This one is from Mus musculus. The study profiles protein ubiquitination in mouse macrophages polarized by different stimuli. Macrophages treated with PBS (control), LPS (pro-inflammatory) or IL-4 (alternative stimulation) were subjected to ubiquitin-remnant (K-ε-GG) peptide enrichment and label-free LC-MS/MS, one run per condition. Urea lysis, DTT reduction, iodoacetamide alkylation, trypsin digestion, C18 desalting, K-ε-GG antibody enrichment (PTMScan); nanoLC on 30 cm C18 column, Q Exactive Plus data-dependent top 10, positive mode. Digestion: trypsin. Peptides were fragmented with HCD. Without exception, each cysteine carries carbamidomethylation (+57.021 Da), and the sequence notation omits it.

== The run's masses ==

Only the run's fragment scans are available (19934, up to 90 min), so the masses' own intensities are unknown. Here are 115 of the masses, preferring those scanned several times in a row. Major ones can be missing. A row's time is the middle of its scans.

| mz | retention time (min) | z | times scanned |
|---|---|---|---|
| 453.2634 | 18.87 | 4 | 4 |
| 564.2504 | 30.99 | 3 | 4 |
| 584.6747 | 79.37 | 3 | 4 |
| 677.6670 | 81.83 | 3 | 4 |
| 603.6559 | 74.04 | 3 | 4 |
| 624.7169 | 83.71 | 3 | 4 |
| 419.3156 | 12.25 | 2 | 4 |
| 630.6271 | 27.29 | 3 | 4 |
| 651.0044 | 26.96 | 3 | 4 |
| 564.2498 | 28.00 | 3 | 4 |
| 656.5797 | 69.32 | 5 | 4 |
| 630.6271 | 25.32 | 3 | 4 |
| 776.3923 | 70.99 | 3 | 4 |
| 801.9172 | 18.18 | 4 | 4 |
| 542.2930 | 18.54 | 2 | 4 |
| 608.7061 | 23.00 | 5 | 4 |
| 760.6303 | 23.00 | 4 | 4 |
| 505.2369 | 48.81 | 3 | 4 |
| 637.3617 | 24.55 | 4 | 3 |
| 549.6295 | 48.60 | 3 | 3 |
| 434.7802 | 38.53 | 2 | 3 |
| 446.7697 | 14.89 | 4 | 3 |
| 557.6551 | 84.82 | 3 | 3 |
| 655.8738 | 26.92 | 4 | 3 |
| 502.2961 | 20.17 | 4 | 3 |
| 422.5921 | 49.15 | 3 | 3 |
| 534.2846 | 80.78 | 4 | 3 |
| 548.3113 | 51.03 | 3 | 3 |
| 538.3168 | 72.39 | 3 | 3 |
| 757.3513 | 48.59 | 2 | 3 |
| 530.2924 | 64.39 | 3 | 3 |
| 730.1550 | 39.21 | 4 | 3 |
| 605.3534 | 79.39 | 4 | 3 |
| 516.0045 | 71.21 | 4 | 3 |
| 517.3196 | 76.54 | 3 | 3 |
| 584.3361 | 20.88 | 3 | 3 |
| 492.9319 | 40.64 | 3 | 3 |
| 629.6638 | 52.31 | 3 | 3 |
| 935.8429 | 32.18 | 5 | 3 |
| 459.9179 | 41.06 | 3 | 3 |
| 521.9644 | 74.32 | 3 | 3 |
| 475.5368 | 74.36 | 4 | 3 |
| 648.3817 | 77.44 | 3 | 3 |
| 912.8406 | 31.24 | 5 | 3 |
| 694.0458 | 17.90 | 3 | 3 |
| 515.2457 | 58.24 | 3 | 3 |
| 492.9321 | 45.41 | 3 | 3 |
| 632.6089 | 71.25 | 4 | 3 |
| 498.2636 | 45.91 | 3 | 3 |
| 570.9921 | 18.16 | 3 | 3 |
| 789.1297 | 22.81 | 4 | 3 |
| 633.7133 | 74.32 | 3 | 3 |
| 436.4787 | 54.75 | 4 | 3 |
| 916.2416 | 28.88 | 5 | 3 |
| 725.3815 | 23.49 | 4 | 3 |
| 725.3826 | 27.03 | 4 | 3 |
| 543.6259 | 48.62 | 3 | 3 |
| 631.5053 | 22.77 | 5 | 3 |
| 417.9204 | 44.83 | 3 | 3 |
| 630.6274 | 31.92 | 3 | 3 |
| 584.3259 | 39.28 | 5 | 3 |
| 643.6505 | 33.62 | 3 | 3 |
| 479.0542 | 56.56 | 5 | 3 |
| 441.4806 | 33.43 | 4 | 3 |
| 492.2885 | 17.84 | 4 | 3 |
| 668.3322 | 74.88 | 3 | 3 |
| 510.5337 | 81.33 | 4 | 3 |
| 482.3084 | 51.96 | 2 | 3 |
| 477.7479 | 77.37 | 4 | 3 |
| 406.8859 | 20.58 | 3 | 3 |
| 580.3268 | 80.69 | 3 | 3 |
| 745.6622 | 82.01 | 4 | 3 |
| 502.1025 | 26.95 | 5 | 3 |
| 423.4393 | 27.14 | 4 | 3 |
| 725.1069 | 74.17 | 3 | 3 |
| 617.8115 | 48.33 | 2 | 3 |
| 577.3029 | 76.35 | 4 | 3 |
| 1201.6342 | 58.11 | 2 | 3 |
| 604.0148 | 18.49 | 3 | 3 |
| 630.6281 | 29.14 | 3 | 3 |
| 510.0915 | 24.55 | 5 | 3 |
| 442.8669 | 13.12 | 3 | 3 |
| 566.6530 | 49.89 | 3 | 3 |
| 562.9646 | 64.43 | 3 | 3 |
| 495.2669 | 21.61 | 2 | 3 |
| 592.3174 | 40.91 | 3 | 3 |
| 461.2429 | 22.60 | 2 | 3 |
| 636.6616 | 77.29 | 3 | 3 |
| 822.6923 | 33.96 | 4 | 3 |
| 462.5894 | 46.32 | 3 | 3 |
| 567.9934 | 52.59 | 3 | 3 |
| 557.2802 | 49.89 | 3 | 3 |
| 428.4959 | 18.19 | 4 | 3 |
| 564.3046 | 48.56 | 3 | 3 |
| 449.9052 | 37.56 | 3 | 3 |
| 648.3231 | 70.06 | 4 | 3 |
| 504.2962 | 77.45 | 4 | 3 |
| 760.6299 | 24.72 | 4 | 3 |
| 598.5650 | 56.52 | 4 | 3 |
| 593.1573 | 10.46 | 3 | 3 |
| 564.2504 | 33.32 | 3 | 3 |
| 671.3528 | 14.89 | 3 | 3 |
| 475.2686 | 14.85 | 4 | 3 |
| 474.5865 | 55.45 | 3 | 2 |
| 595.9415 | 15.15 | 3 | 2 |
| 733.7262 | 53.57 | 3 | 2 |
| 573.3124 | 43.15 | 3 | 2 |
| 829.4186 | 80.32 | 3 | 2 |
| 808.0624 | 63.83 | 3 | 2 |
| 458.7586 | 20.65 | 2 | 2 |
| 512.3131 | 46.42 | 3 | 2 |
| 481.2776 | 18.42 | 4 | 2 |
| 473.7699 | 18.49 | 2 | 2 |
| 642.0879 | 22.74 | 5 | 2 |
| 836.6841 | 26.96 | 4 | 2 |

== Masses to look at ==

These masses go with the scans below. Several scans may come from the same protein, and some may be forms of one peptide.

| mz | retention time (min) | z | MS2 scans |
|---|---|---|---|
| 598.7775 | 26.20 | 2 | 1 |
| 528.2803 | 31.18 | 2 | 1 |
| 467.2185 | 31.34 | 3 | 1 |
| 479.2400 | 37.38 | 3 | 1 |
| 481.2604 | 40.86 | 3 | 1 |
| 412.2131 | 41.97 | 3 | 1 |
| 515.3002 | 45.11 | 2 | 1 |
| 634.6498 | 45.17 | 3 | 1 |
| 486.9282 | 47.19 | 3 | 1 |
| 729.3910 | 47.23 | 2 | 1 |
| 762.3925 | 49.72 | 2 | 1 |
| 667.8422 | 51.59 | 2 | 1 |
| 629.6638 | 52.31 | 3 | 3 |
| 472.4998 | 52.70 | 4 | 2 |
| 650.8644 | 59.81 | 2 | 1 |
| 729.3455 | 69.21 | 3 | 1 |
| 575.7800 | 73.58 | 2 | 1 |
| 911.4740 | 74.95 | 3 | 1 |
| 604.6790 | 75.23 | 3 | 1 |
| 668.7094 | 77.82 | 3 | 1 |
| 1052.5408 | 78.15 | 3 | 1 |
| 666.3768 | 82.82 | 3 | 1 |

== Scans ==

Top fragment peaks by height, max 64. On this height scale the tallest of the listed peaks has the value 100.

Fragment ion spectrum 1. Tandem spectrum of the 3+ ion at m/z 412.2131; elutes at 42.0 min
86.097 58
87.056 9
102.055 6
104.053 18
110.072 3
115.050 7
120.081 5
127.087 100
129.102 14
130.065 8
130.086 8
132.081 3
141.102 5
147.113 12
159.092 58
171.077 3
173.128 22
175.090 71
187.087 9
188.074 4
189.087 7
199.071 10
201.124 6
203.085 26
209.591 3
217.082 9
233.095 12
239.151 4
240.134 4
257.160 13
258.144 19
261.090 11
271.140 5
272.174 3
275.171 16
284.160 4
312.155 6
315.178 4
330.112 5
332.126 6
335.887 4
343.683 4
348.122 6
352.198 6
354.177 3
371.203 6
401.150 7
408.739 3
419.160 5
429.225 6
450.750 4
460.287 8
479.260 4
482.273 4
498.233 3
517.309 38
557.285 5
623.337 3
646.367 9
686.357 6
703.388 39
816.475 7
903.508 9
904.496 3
Peptide matches:
- AMESIWK[GG]QK (99%)
Protein: Neutrophil cytosol factor 2 (Ncf2, O70145)
Fragment matches:
ion	m/z
y1	147.113
y2	275.171
y3	517.309
y4	703.388
y4++	352.198
y5	816.475
y5++	408.739
y6	903.508
b2	203.085
b3	332.126
b4	419.160
y1-H2O	129.102
y1-NH3	130.086
y2-H2O	257.160
y2-NH3	258.144
y4-NH3	686.357
y4-NH3++	343.683
b4-H2O	401.150
a2	175.090
internal SI-CO	173.128
internal ES-CO	189.087
internal ES-H2O	199.071
internal SI	201.124
internal ES	217.082
internal ME-CO	233.095
internal ME	261.090
internal MES-H2O	330.112
internal MES	348.122
internal K[GG]Q	371.203
internal WK[GG]	429.225
internal WK[GG]Q	557.285
Imm-L/I	86.097
Imm-E	102.055
Imm-M	104.053
Imm-W	159.092

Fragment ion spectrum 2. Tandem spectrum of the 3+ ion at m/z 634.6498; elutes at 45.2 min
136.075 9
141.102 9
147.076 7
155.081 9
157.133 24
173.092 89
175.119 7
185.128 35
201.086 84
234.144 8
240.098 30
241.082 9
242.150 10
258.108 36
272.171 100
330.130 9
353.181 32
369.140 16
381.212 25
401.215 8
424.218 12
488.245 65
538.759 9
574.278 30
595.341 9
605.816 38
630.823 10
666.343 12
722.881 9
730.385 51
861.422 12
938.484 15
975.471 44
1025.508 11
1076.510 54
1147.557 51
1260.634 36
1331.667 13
Peptide matches:
- AEEQLALATNMK[GG]SEPR (99%)
Protein: Neutrophil cytosol factor 2 (Ncf2, O70145)
Fragment matches:
ion	m/z
y1	175.119
y2	272.171
y3	401.215
y4	488.245
y5	730.385
y6	861.422
y7	975.471
y8	1076.510
y8++	538.759
y9	1147.557
y9++	574.278
y10	1260.634
y10++	630.823
y11	1331.667
y11++	666.343
y12++	722.881
b2	201.086
b3	330.130
a2	173.092
internal LA-CO	157.133
internal LA	185.128
internal EQ-H2O	240.098
internal QL	242.150
internal EQ	258.108

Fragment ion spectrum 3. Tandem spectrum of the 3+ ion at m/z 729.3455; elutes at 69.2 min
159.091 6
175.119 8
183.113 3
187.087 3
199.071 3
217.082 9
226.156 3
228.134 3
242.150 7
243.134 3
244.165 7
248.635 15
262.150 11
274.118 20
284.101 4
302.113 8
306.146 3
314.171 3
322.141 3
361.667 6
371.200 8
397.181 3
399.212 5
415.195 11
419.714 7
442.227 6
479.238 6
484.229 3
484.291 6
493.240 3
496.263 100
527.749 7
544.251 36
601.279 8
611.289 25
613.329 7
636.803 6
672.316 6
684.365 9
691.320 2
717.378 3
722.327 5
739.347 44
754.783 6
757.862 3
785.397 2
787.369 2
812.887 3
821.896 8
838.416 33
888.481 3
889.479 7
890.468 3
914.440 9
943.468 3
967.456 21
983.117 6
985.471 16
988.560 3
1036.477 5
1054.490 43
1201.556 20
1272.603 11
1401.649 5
Peptide matches:
- DWK[GG]GALEAFSEVQDPHSR (99%)
Protein: Neutrophil cytosol factor 2 (Ncf2, O70145)
Fragment matches:
ion	m/z
y1	175.119
y2	262.150
y3	399.212
y4	496.263
y4++	248.635
y5	611.289
y5++	306.146
y6	739.347
y7	838.416
y7++	419.714
y8	967.456
y8++	484.229
y9	1054.490
y9++	527.749
y10	1201.556
y11	1272.603
y11++	636.803
y12	1401.649
y13++	757.862
y15++	821.896
b2	302.113
b3	544.251
b4	601.279
b5	672.316
b6	785.397
b7	914.440
b8	985.471
b8++	493.240
y4-NH3	479.238
y6-NH3	722.327
y6-NH3++	361.667
y9-H2O	1036.477
y15-H2O++	812.887
b2-H2O	284.101
a2	274.118
internal SE-H2O	199.071
internal SE	217.082
internal VQ	228.134
internal GAL	242.150
internal LE	243.134
internal ALE	314.171
internal K[GG]GAL	484.291
Imm-W	159.091

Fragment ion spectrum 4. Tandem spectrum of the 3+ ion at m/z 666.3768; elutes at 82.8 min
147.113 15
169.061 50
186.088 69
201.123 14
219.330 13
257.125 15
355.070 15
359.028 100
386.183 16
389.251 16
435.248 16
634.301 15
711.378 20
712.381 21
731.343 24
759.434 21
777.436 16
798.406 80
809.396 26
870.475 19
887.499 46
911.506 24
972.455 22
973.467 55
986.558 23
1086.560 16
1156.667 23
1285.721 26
Peptide matches:
- GQATQLLEGLVQELQK[GG]K (90%)
Protein: Signal transducer and activator of transcription 5A (Stat5a, P42230)
Fragment matches:
ion	m/z
y1	147.113
y2	389.251
y5	759.434
y6	887.499
y7	986.558
y9	1156.667
y10	1285.721
b2	186.088
b3	257.125
y6-NH3	870.475
y6-H2O++	435.248
b2-NH3	169.061

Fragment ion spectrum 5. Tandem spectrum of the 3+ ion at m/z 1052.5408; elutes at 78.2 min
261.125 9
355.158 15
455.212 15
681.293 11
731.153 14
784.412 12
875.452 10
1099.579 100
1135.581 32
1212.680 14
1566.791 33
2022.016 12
Peptide matches:
- LM[Oxidation]YQELK[GG]VPVEEPAGELPLNEIEAWK (60%)
Protein: 5'-3' exonuclease PLD3 (Pld3, O35405), if the peptide is right
Fragment matches:
ion	m/z
y9	1099.579
y10	1212.680
y14	1566.791
b2	261.125
b5	681.293
b8	1135.581
internal PVEE	455.212

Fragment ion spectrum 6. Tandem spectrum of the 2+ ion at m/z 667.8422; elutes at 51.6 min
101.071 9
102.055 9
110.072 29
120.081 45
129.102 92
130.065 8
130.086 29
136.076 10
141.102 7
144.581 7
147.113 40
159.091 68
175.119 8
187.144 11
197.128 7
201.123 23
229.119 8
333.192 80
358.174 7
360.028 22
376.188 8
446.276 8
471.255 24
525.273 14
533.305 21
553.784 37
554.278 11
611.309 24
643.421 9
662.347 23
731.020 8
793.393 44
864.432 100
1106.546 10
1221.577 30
Peptide matches:
- IDK[GG]AMESIWK (99%)
Protein: Neutrophil cytosol factor 2 (Ncf2, O70145)
Fragment matches:
ion	m/z
y1	147.113
y2	333.192
y3	446.276
y4	533.305
y5	662.347
y6	793.393
y7	864.432
y8	1106.546
y8++	553.784
y9	1221.577
y9++	611.309
b2	229.119
b3	471.255
y1-H2O	129.102
y1-NH3	130.086
b4-NH3	525.273
a2	201.123
internal DK[GG]	358.174
Imm-E	102.055
Imm-W	159.091

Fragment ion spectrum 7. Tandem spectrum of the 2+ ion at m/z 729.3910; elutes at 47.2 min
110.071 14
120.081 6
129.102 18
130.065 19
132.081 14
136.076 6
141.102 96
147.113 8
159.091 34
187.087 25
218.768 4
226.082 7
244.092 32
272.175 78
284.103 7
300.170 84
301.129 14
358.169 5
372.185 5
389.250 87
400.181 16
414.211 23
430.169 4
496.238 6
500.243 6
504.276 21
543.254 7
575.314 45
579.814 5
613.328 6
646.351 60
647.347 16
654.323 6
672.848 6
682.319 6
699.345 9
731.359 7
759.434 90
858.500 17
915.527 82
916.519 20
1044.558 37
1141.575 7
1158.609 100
Peptide matches:
- LWNEGVLAADK[GG]K (99%)
Protein: Neutrophil cytosol factor 2 (Ncf2, O70145)
Fragment matches:
ion	m/z
y1	147.113
y2	389.250
y3	504.276
y4	575.314
y5	646.351
y6	759.434
y7	858.500
y8	915.527
y9	1044.558
y10	1158.609
y10++	579.814
y11++	672.848
b2	300.170
b3	414.211
b4	543.254
b6	699.345
y1-H2O	129.102
y10-NH3	1141.575
b6-NH3	682.319
a2	272.175
internal NE-H2O	226.082
internal NE	244.092
internal WN	301.129
internal DK[GG]	358.169
internal NEGV	400.181
internal WNE	430.169
internal AADK[GG]	500.243
Imm-W	159.091

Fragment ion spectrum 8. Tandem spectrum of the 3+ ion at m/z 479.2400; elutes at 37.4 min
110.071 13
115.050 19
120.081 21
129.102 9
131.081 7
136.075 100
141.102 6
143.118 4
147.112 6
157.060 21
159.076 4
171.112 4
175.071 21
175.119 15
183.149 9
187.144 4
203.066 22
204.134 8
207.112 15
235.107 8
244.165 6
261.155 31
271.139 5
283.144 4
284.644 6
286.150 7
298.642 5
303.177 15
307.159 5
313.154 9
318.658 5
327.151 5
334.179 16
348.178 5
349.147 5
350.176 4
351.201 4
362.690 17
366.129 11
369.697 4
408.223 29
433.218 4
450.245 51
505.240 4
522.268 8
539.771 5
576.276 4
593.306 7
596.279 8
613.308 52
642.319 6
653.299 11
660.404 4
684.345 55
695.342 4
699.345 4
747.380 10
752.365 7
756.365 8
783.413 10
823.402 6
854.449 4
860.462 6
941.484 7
Peptide matches:
- DK[GG]HSAVAYFQR (99%)
Protein: Neutrophil cytosol factor 2 (Ncf2, O70145)
Fragment matches:
ion	m/z
y1	175.119
y2	303.177
y3	450.245
y4	613.308
y4++	307.159
y5	684.345
y6	783.413
y7	854.449
y8	941.484
y9++	539.771
b5	653.299
b5++	327.151
b6	752.365
b7	823.402
y2-NH3	286.150
y3-NH3	433.218
y4-NH3	596.279
y4-NH3++	298.642
internal SA-CO	131.081
internal AV-CO	143.118
internal SA	159.076
internal AV	171.112
internal AY-CO	207.112
internal AY	235.107
Imm-H	110.071
Imm-F	120.081
Imm-Y	136.075

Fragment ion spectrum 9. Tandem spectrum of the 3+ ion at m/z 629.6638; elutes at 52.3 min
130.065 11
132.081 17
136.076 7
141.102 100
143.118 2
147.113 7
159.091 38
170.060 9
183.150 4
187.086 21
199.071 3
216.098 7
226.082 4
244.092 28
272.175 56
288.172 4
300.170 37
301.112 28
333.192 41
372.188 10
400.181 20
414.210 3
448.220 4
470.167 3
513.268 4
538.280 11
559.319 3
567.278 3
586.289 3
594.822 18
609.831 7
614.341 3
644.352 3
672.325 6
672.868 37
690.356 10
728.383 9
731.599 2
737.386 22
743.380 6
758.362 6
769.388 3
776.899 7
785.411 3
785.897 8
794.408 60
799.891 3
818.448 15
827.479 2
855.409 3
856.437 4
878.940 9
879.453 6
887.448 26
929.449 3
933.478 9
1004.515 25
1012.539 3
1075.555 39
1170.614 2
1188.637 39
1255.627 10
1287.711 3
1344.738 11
Against scan 7, the neutral mass is about 429.20 Da heavier. The peaks in common include that scan's b2, b3 and y1. Moved by the same mass: that scan's y2 to 818.448 (y5 here), y3 to 933.478 (y6 here), y4 to 1004.515 (y7 here), y5 to 1075.555 (y8 here), y6 to 1188.637 (y9 here).
Peptide matches:
- LWNEGVLAADKK[GG]DWK (98%)
Protein: Neutrophil cytosol factor 2 (Ncf2, O70145)
Fragment matches:
ion	m/z
y1	147.113
y2	333.192
y3	448.220
y4	690.356
y5	818.448
y6	933.478
y7	1004.515
y8	1075.555
y8++	538.280
y9	1188.637
y9++	594.822
y10	1287.711
y10++	644.352
y11	1344.738
y11++	672.868
y12++	737.386
y13++	794.408
y14++	887.448
b2	300.170
b3	414.210
y3-NH3++	216.098
y9-H2O	1170.614
y12-H2O++	728.383
y13-H2O++	785.411
y13-NH3++	785.897
y14-NH3++	878.940
b13-NH3++	769.388
a2	272.175
internal NE-H2O	226.082
internal NE	244.092
internal NEG	301.112
internal NEGV	400.181
Imm-W	159.091

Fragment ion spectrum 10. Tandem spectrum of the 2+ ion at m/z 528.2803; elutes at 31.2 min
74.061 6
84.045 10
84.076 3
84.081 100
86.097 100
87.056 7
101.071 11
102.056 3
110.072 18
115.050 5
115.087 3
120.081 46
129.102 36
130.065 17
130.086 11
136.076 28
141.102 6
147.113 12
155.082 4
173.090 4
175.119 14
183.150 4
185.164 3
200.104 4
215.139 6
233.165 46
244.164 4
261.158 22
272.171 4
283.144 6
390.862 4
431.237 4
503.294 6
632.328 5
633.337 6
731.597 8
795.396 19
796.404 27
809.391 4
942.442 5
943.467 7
Peptide matches:
- LFYEK[GG]NK (99%)
Protein: Serine/threonine-protein kinase ULK1 (Ulk1, O70405)
Fragment matches:
ion	m/z
y1	147.113
y3	503.294
y4	632.328
b2	261.158
b5	795.396
y1-H2O	129.102
y1-NH3	130.086
a2	233.165
Imm-E-H2O	84.045
Imm-K-NH3	84.081
Imm-L/I	86.097
Imm-N	87.056
Imm-E	102.056
Imm-F	120.081
Imm-Y	136.076

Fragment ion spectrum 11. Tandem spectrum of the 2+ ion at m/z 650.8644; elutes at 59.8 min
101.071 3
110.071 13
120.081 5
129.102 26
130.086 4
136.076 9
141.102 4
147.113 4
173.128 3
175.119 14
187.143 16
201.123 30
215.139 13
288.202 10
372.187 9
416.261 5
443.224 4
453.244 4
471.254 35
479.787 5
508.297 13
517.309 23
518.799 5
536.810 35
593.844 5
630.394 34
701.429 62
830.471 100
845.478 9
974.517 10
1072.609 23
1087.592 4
Peptide matches:
- DLK[GG]EALTQLR (99%)
Protein: Neutrophil cytosol factor 2 (Ncf2, O70145)
Fragment matches:
ion	m/z
y1	175.119
y2	288.202
y3	416.261
y4	517.309
y5	630.394
y6	701.429
y7	830.471
y8	1072.609
y8++	536.810
b3	471.254
b3-H2O	453.244
a2	201.123
internal LT-CO	187.143
internal LT	215.139
internal K[GG]E	372.187
internal K[GG]EA	443.224
Imm-Q	101.071

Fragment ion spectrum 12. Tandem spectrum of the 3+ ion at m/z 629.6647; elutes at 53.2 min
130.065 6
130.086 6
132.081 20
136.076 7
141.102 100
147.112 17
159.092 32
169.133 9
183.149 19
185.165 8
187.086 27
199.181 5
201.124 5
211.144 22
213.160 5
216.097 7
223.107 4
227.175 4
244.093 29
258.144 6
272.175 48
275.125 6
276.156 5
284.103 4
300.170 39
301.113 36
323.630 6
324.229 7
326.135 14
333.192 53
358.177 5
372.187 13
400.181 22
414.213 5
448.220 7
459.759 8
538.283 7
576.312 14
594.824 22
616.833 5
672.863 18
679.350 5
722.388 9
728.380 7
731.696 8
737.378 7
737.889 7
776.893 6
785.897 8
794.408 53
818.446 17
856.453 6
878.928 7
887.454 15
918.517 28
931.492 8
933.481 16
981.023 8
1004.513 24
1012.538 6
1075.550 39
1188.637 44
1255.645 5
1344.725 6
Same precursor as scan 9. A modification may sit on another residue here, which would move the fragments between the two sites. The peaks in common include that scan's y8++, y9, y9++, y11, y11++, y12++, y13++ and y14++.
Peptide matches:
- LWNEGVLAADK[GG]KDWK (95%)
Protein: Neutrophil cytosol factor 2 (Ncf2, O70145)
Fragment matches:
ion	m/z
y1	147.112
y2	333.192
y3	448.220
y4	576.312
y5	818.446
y6	933.481
y7	1004.513
y8	1075.550
y8++	538.283
y9	1188.637
y9++	594.824
y11	1344.725
y11++	672.863
y12++	737.378
y13++	794.408
y14++	887.454
b2	300.170
b3	414.213
y1-NH3	130.086
y3-NH3++	216.097
y12-H2O++	728.380
y13-NH3++	785.897
y14-NH3++	878.928
a2	272.175
internal VL-CO	185.165
internal VL	213.160
internal NE	244.093
internal NEG	301.113
internal NEGV	400.181
Imm-W	159.092

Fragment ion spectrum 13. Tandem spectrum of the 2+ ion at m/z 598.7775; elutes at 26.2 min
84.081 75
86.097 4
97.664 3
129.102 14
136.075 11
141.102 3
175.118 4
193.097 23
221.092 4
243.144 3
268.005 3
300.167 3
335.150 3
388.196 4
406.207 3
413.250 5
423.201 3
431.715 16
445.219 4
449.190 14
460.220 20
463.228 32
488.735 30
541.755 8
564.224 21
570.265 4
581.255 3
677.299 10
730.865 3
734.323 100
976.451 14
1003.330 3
Peptide matches:
- GYK[GG]GLDNCR (99%)
Protein: Pyroglutamyl-peptidase 1 (Pgpep1, Q9ESW8)
Fragment matches:
ion	m/z
y1	175.118
y2	335.150
y3	449.190
y4	564.224
y5	677.299
y6	734.323
y7	976.451
y7++	488.735
y8++	570.265
b2	221.092
b3	463.228
b3-H2O	445.219
a2	193.097
internal K[GG]G	300.167
internal YK[GG]	406.207
internal K[GG]GL	413.250
Imm-L/I	86.097
Imm-Y	136.075

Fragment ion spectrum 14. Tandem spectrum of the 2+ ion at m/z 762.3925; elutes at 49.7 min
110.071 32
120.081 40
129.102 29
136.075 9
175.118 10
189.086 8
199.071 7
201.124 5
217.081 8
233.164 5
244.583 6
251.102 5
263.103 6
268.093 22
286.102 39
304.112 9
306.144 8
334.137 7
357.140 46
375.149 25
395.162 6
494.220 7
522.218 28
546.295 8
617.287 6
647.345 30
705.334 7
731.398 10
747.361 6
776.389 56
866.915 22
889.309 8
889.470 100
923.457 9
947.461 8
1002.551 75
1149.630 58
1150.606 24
Peptide matches:
- DTSAFILETK[GG]ER (90%)
Protein: Docking protein 2 (Dok2, O70469)
Fragment matches:
ion	m/z
y1	175.118
y3	546.295
y4	647.345
y5	776.389
y6	889.470
y7	1002.551
y8	1149.630
b2	217.081
b3	304.112
b4	375.149
b5	522.218
b2-H2O	199.071
b3-H2O	286.102
b4-H2O	357.140
b6-H2O	617.287
a2	189.086
a5	494.220
internal SAF	306.144
Imm-F	120.081

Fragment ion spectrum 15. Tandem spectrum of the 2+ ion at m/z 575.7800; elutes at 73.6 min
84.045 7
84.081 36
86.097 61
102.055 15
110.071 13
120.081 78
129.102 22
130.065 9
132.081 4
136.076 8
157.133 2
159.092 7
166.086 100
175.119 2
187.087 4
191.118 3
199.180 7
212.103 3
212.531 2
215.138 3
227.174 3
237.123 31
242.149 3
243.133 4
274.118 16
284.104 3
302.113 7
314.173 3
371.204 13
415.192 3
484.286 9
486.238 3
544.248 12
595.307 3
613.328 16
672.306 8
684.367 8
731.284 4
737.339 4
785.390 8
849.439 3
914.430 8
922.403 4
Against scan 3, the neutral mass is about 1035.47 Da lighter. Shared peaks include that scan's b2, b3, b5, b6 and b7. Shifted by that mass: scan 3's y10 to 166.086 (y1 here).
Peptide matches:
- DWK[GG]GALEAF (99%)
Protein: Neutrophil cytosol factor 2 (Ncf2, O70145)
Fragment matches:
ion	m/z
y1	166.086
y2	237.123
y7	849.439
b2	302.113
b3	544.248
b5	672.306
b6	785.390
b7	914.430
b2-H2O	284.104
a2	274.118
internal LE-CO	215.138
internal GAL	242.149
internal LE	243.133
internal K[GG]GA	371.204
internal K[GG]GAL	484.286
Imm-E-H2O	84.045
Imm-L/I	86.097
Imm-E	102.055
Imm-F	120.081
Imm-W	159.092

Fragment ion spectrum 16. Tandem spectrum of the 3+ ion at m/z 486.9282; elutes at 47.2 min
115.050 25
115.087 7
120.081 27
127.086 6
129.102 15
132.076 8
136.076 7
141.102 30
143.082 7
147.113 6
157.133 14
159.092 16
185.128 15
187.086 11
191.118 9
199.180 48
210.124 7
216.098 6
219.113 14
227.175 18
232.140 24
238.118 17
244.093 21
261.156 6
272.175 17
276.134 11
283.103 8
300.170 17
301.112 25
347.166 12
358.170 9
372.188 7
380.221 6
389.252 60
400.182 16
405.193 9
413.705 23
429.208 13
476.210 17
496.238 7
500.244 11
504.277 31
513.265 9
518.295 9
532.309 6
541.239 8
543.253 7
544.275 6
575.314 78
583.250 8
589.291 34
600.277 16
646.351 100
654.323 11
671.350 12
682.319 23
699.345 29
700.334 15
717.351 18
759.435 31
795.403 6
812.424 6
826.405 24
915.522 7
Peptide matches:
- LWNEGVLAADK[GG]K isolated at M+1 (80%)
- LWNEGVLAADKK[GG] isolated at M+1 (10%)
Protein: Neutrophil cytosol factor 2 (Ncf2, O70145)
Fragment matches under the best match:
ion	m/z
y1	147.113
y2	389.252
y3	504.277
y4	575.314
y5	646.351
y6	759.435
y6++	380.221
y8	915.522
b2	300.170
b4	543.253
b5	600.277
b6	699.345
b7	812.424
y1-H2O	129.102
b5-NH3	583.250
b6-NH3	682.319
b7-NH3	795.403
a2	272.175
a6	671.350
internal AA-CO	115.087
internal AA	143.082
internal LA-CO	157.133
internal LA	185.128
internal NE-CO	216.098
internal NE	244.093
internal NEG-H2O	283.103
internal NEG	301.112
internal DK[GG]	358.170
internal NEGV	400.182
internal ADK[GG]	429.208
internal AADK[GG]	500.244
Imm-W	159.092

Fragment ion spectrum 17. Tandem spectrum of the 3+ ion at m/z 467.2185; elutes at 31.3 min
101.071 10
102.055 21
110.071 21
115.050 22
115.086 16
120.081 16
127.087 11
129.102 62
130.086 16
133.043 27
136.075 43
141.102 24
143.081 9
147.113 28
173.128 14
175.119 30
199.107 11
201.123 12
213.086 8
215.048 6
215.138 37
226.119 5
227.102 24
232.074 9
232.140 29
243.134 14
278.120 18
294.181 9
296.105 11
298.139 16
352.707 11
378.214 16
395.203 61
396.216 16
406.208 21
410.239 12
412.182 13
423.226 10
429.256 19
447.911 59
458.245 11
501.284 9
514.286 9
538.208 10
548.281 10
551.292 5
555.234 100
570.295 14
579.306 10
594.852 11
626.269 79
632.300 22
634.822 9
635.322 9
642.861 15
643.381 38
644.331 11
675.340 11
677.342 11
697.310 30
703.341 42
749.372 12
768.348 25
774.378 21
Peptide matches:
- K[GG]YPEAAACYGR (99%)
Protein: E3 ubiquitin-protein ligase CHIP (Stub1, Q9WUD1)
Fragment matches:
ion	m/z
y1	175.119
y2	232.140
y3	395.203
y4	555.234
y4++	278.120
y5	626.269
y6	697.310
y7	768.348
b2	406.208
b4	632.300
b5	703.341
b6	774.378
y4-NH3	538.208
a2	378.214
internal AA-CO	115.086
internal AA	143.081
internal PE-CO	199.107
internal PE	227.102
internal AC	232.074
internal PEA	298.139
Imm-E	102.055
Imm-C(cam)	133.043
Imm-Y	136.075

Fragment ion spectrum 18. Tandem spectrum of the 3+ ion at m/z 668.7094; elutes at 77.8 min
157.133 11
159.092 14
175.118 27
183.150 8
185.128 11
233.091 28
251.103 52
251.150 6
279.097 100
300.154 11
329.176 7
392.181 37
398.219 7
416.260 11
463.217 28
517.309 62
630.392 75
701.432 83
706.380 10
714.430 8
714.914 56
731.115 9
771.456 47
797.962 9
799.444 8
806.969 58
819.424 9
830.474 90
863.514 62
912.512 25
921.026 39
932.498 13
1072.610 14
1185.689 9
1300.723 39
Relative to scan 11, this peptide measures about 703.39 Da heavier. The peaks in common include that scan's y1, y3, y4, y5, y6, y7 and y8.
Peptide matches:
- YDLAIKDLK[GG]EALTQLR (99%)
Protein: Neutrophil cytosol factor 2 (Ncf2, O70145)
Fragment matches:
ion	m/z
y1	175.118
y3	416.260
y4	517.309
y5	630.392
y6	701.432
y7	830.474
y8	1072.610
y9	1185.689
y10	1300.723
y11++	714.914
y12++	771.456
y13++	806.969
y14++	863.514
y15++	921.026
b2	279.097
b3	392.181
b4	463.217
b7	819.424
b8	932.498
y13-H2O++	797.962
y15-NH3++	912.512
a2	251.103
internal LA-CO	157.133
internal LA	185.128
internal DLA	300.154

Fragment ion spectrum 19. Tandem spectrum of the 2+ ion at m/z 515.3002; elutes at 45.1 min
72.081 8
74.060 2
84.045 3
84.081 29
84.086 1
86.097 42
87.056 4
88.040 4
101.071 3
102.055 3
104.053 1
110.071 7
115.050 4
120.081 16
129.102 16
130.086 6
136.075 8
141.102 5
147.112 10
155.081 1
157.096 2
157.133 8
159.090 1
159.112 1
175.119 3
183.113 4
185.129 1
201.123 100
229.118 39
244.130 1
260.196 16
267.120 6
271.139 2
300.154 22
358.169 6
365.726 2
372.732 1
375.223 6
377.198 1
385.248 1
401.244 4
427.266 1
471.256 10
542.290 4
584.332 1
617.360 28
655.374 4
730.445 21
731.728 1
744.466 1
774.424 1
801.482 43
Peptide matches:
- DLAIK[GG]DLK (99%)
Protein: Neutrophil cytosol factor 2 (Ncf2, O70145)
Fragment matches:
ion	m/z
y1	147.112
y2	260.196
y3	375.223
y4	617.360
y5	730.445
y5++	365.726
y6	801.482
y6++	401.244
b2	229.118
b3	300.154
b5	655.374
y1-H2O	129.102
y1-NH3	130.086
a1	88.040
a2	201.123
internal LA-CO	157.133
internal LA	185.129
internal K[GG]D	358.169
internal AIK[GG]	427.266
internal IK[GG]D	471.256
internal AIK[GG]D	542.290
Imm-K-NH3	84.081
Imm-L/I	86.097

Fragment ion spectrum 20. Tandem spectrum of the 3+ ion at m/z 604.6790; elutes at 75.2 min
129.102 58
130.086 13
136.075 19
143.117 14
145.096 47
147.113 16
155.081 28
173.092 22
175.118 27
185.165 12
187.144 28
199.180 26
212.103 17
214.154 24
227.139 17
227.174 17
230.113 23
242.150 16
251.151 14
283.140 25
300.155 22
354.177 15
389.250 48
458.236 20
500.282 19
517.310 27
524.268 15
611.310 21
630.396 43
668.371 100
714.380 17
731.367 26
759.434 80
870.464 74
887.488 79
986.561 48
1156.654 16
Relative to scan 4, this peptide measures about 185.09 Da lighter. Recurring here: that scan's y1, y2, y5, y6, y7 and y9.
Peptide matches:
- ATQLLEGLVQELQK[GG]K (99%)
Protein: Signal transducer and activator of transcription 5A (Stat5a, P42230) (or a close relative)
Fragment matches:
ion	m/z
y1	147.113
y2	389.250
y3	517.310
y4	630.396
y5	759.434
y6	887.488
y7	986.561
y9	1156.654
b2	173.092
y1-H2O	129.102
y1-NH3	130.086
y3-NH3	500.282
y6-NH3	870.464
b2-H2O	155.081
b3-H2O	283.140
a2	145.096
internal LL-CO	199.180
internal TQ-H2O	212.103
internal QL-CO	214.154
internal LL	227.174
internal TQ	230.113
internal QL	242.150
internal LEG	300.155

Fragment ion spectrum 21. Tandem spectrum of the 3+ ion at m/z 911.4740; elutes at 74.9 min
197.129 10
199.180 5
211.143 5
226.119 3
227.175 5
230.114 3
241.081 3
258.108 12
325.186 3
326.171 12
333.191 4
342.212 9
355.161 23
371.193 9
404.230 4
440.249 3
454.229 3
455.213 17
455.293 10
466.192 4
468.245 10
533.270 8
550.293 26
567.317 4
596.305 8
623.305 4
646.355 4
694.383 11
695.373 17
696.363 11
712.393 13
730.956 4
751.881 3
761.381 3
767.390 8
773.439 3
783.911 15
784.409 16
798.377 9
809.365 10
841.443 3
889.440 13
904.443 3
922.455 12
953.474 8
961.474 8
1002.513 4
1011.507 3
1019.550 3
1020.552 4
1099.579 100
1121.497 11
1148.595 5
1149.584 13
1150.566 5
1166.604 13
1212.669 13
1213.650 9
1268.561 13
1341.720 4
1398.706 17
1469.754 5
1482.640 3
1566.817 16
Peptide matches:
- QELK[GG]VPVEEPAGELPLNEIEAWK (99%)
Protein: 5'-3' exonuclease PLD3 (Pld3, O35405)
Fragment matches:
ion	m/z
y2	333.191
y3	404.230
y4	533.270
y5	646.355
y7	889.440
y8	1002.513
y9	1099.579
y9++	550.293
y10	1212.669
y13	1469.754
y14	1566.817
y14++	783.911
b2	258.108
b3	371.193
b5	712.393
b9	1166.604
b12++	696.363
y16-NH3++	904.443
y17-H2O++	953.474
b2-NH3	241.081
b4-NH3	596.305
b5-H2O	694.383
b5-NH3	695.373
b8-H2O	1019.550
b9-H2O	1148.595
b9-NH3	1149.584
b13-H2O++	751.881
a2	230.114
internal VP	197.129
internal LP	211.143
internal PAG	226.119
internal PLN	325.186
internal PVE	326.171
internal K[GG]V	342.212
internal EPAG	355.161
internal PLNE	454.229
internal PVEE	455.213
internal PAGEL	468.245
internal PLNEI	567.317
internal PVEEPA	623.305
y14++ isotope	784.409
b8-H2O isotope	1020.552

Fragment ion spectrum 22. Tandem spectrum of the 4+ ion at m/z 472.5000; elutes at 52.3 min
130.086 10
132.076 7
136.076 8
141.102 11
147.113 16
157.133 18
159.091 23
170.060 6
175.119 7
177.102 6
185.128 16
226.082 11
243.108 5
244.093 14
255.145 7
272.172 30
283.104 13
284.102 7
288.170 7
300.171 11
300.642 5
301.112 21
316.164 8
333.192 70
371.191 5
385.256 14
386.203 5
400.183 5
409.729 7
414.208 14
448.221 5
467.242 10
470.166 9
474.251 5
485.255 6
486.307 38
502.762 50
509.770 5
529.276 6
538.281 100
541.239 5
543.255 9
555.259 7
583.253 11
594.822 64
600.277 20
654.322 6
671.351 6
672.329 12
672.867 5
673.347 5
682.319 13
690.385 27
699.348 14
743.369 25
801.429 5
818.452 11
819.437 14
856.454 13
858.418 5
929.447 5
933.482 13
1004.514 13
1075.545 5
Same neutral mass as scan 9, in a different charge state and at about the same time. Shared peaks include scan 9's y3, y5, y6, y7, y8, y8++, y9++ and y11++.
Peptide matches:
- LWNEGVLAADKK[GG]DWK (55%)
- LWNEGVLAADK[GG]KDWK (45%)
Protein: Neutrophil cytosol factor 2 (Ncf2, O70145)
Fragment matches under the best match:
ion	m/z
y1	147.113
y2	333.192
y3	448.221
y5	818.452
y5++	409.729
y6	933.482
y6++	467.242
y7	1004.514
y7++	502.762
y8	1075.545
y8++	538.281
y9++	594.822
y11++	672.867
b2	300.171
b4	543.255
b5	600.277
b6	699.348
y1-NH3	130.086
y2-NH3	316.164
y5-NH3	801.429
y8-H2O++	529.276
b5-NH3	583.253
b6-NH3	682.319
a2	272.172
a6	671.351
internal LA-CO	157.133
internal LA	185.128
internal NE-H2O	226.082
internal NE	244.093
internal NEG-H2O	283.104
internal NEG	301.112
internal LAAD	371.191
internal AADK	386.203
internal NEGV	400.183
Imm-W	159.091

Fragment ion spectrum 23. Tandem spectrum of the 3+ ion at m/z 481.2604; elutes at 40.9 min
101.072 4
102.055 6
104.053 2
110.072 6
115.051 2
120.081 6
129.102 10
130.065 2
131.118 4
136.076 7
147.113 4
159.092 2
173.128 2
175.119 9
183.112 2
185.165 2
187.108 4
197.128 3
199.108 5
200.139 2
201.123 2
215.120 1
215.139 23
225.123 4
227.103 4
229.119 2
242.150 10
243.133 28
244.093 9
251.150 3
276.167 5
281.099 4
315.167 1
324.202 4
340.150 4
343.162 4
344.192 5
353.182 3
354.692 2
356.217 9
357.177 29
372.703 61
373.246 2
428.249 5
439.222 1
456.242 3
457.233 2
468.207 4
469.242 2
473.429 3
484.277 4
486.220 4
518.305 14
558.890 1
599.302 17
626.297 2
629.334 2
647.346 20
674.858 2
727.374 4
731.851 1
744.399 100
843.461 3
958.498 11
Peptide matches:
- LELQDVPEK[GG]TR (99%)
Protein: Docking protein 2 (Dok2, O70469)
Fragment matches:
ion	m/z
y1	175.119
y2	276.167
y3	518.305
y4	647.346
y5	744.399
y5++	372.703
y6	843.461
y7	958.498
b2	243.133
b3	356.217
b4	484.277
b5	599.302
y4-H2O	629.334
y5-NH3	727.374
b2-H2O	225.123
a2	215.139
internal VP	197.128
internal PE-CO	199.108
internal PE	227.103
internal LQ	242.150
internal QD	244.093
internal QDV	343.162
internal K[GG]T	344.192
internal LQD	357.177
internal LQDV	456.242
internal PEK[GG]	469.242
internal ELQD	486.220
Imm-Q	101.072
Imm-E	102.055

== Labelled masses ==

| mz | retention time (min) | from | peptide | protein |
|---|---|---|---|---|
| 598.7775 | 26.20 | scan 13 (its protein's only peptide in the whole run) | GYK[GG]GLDNCR | Pgpep1 (rests on one peptide) |
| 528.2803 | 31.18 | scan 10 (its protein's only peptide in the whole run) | LFYEK[GG]NK | Ulk1 (rests on one peptide) |
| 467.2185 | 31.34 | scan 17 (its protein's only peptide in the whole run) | K[GG]YPEAAACYGR | Stub1 (rests on one peptide) |
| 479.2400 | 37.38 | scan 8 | DK[GG]HSAVAYFQR | Ncf2 |
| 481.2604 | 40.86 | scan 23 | LELQDVPEK[GG]TR | Dok2 |
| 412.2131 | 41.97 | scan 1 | AMESIWK[GG]QK | Ncf2 |
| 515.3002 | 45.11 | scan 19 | DLAIK[GG]DLK | Ncf2 |
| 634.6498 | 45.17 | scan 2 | AEEQLALATNMK[GG]SEPR | Ncf2 |
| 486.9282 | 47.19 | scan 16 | LWNEGVLAADK[GG]K isolated at M+1 (site uncertain) | Ncf2 |
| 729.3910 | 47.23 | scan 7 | LWNEGVLAADK[GG]K | Ncf2 |
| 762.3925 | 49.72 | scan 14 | DTSAFILETK[GG]ER | Dok2 |
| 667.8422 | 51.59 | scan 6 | IDK[GG]AMESIWK | Ncf2 |
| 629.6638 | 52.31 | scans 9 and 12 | LWNEGVLAADKK[GG]DWK | Ncf2 |
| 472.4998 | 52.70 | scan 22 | LWNEGVLAADKK[GG]DWK (site uncertain) | Ncf2 |
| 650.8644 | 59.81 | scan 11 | DLK[GG]EALTQLR | Ncf2 |
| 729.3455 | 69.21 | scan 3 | DWK[GG]GALEAFSEVQDPHSR | Ncf2 |
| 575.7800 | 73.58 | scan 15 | DWK[GG]GALEAF | Ncf2 |
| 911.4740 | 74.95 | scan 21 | QELK[GG]VPVEEPAGELPLNEIEAWK | Pld3 |
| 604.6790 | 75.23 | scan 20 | ATQLLEGLVQELQK[GG]K | Stat5a (or a close relative) |
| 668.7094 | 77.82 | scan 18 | YDLAIKDLK[GG]EALTQLR | Ncf2 |
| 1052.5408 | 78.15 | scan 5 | LM[Oxidation]YQELK[GG]VPVEEPAGELPLNEIEAWK (uncertain) | Pld3, if the peptide is right |
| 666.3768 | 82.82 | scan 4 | GQATQLLEGLVQELQK[GG]K | Stat5a |

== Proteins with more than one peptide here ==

- Scans 1, 2, 3, 6, 7, 8, 9, 11, 12, 15, 16, 18, 19 and 22: 11 peptides of Neutrophil cytosol factor 2 (Ncf2, O70145). These scans cover residues 9-38, 67-77, 87-102, 140-155 and 159-170 of its 525 residues.
- Scans 4 and 20: 2 peptides of Signal transducer and activator of transcription 5A (Stat5a, P42230). These scans cover residues 55-71 of its 793 residues. 1 of the peptides could also come from a close relative.
- Scans 14 and 23: 2 peptides of Docking protein 2 (Dok2, O70469). These scans cover residues 44-54 and 83-94 of its 412 residues.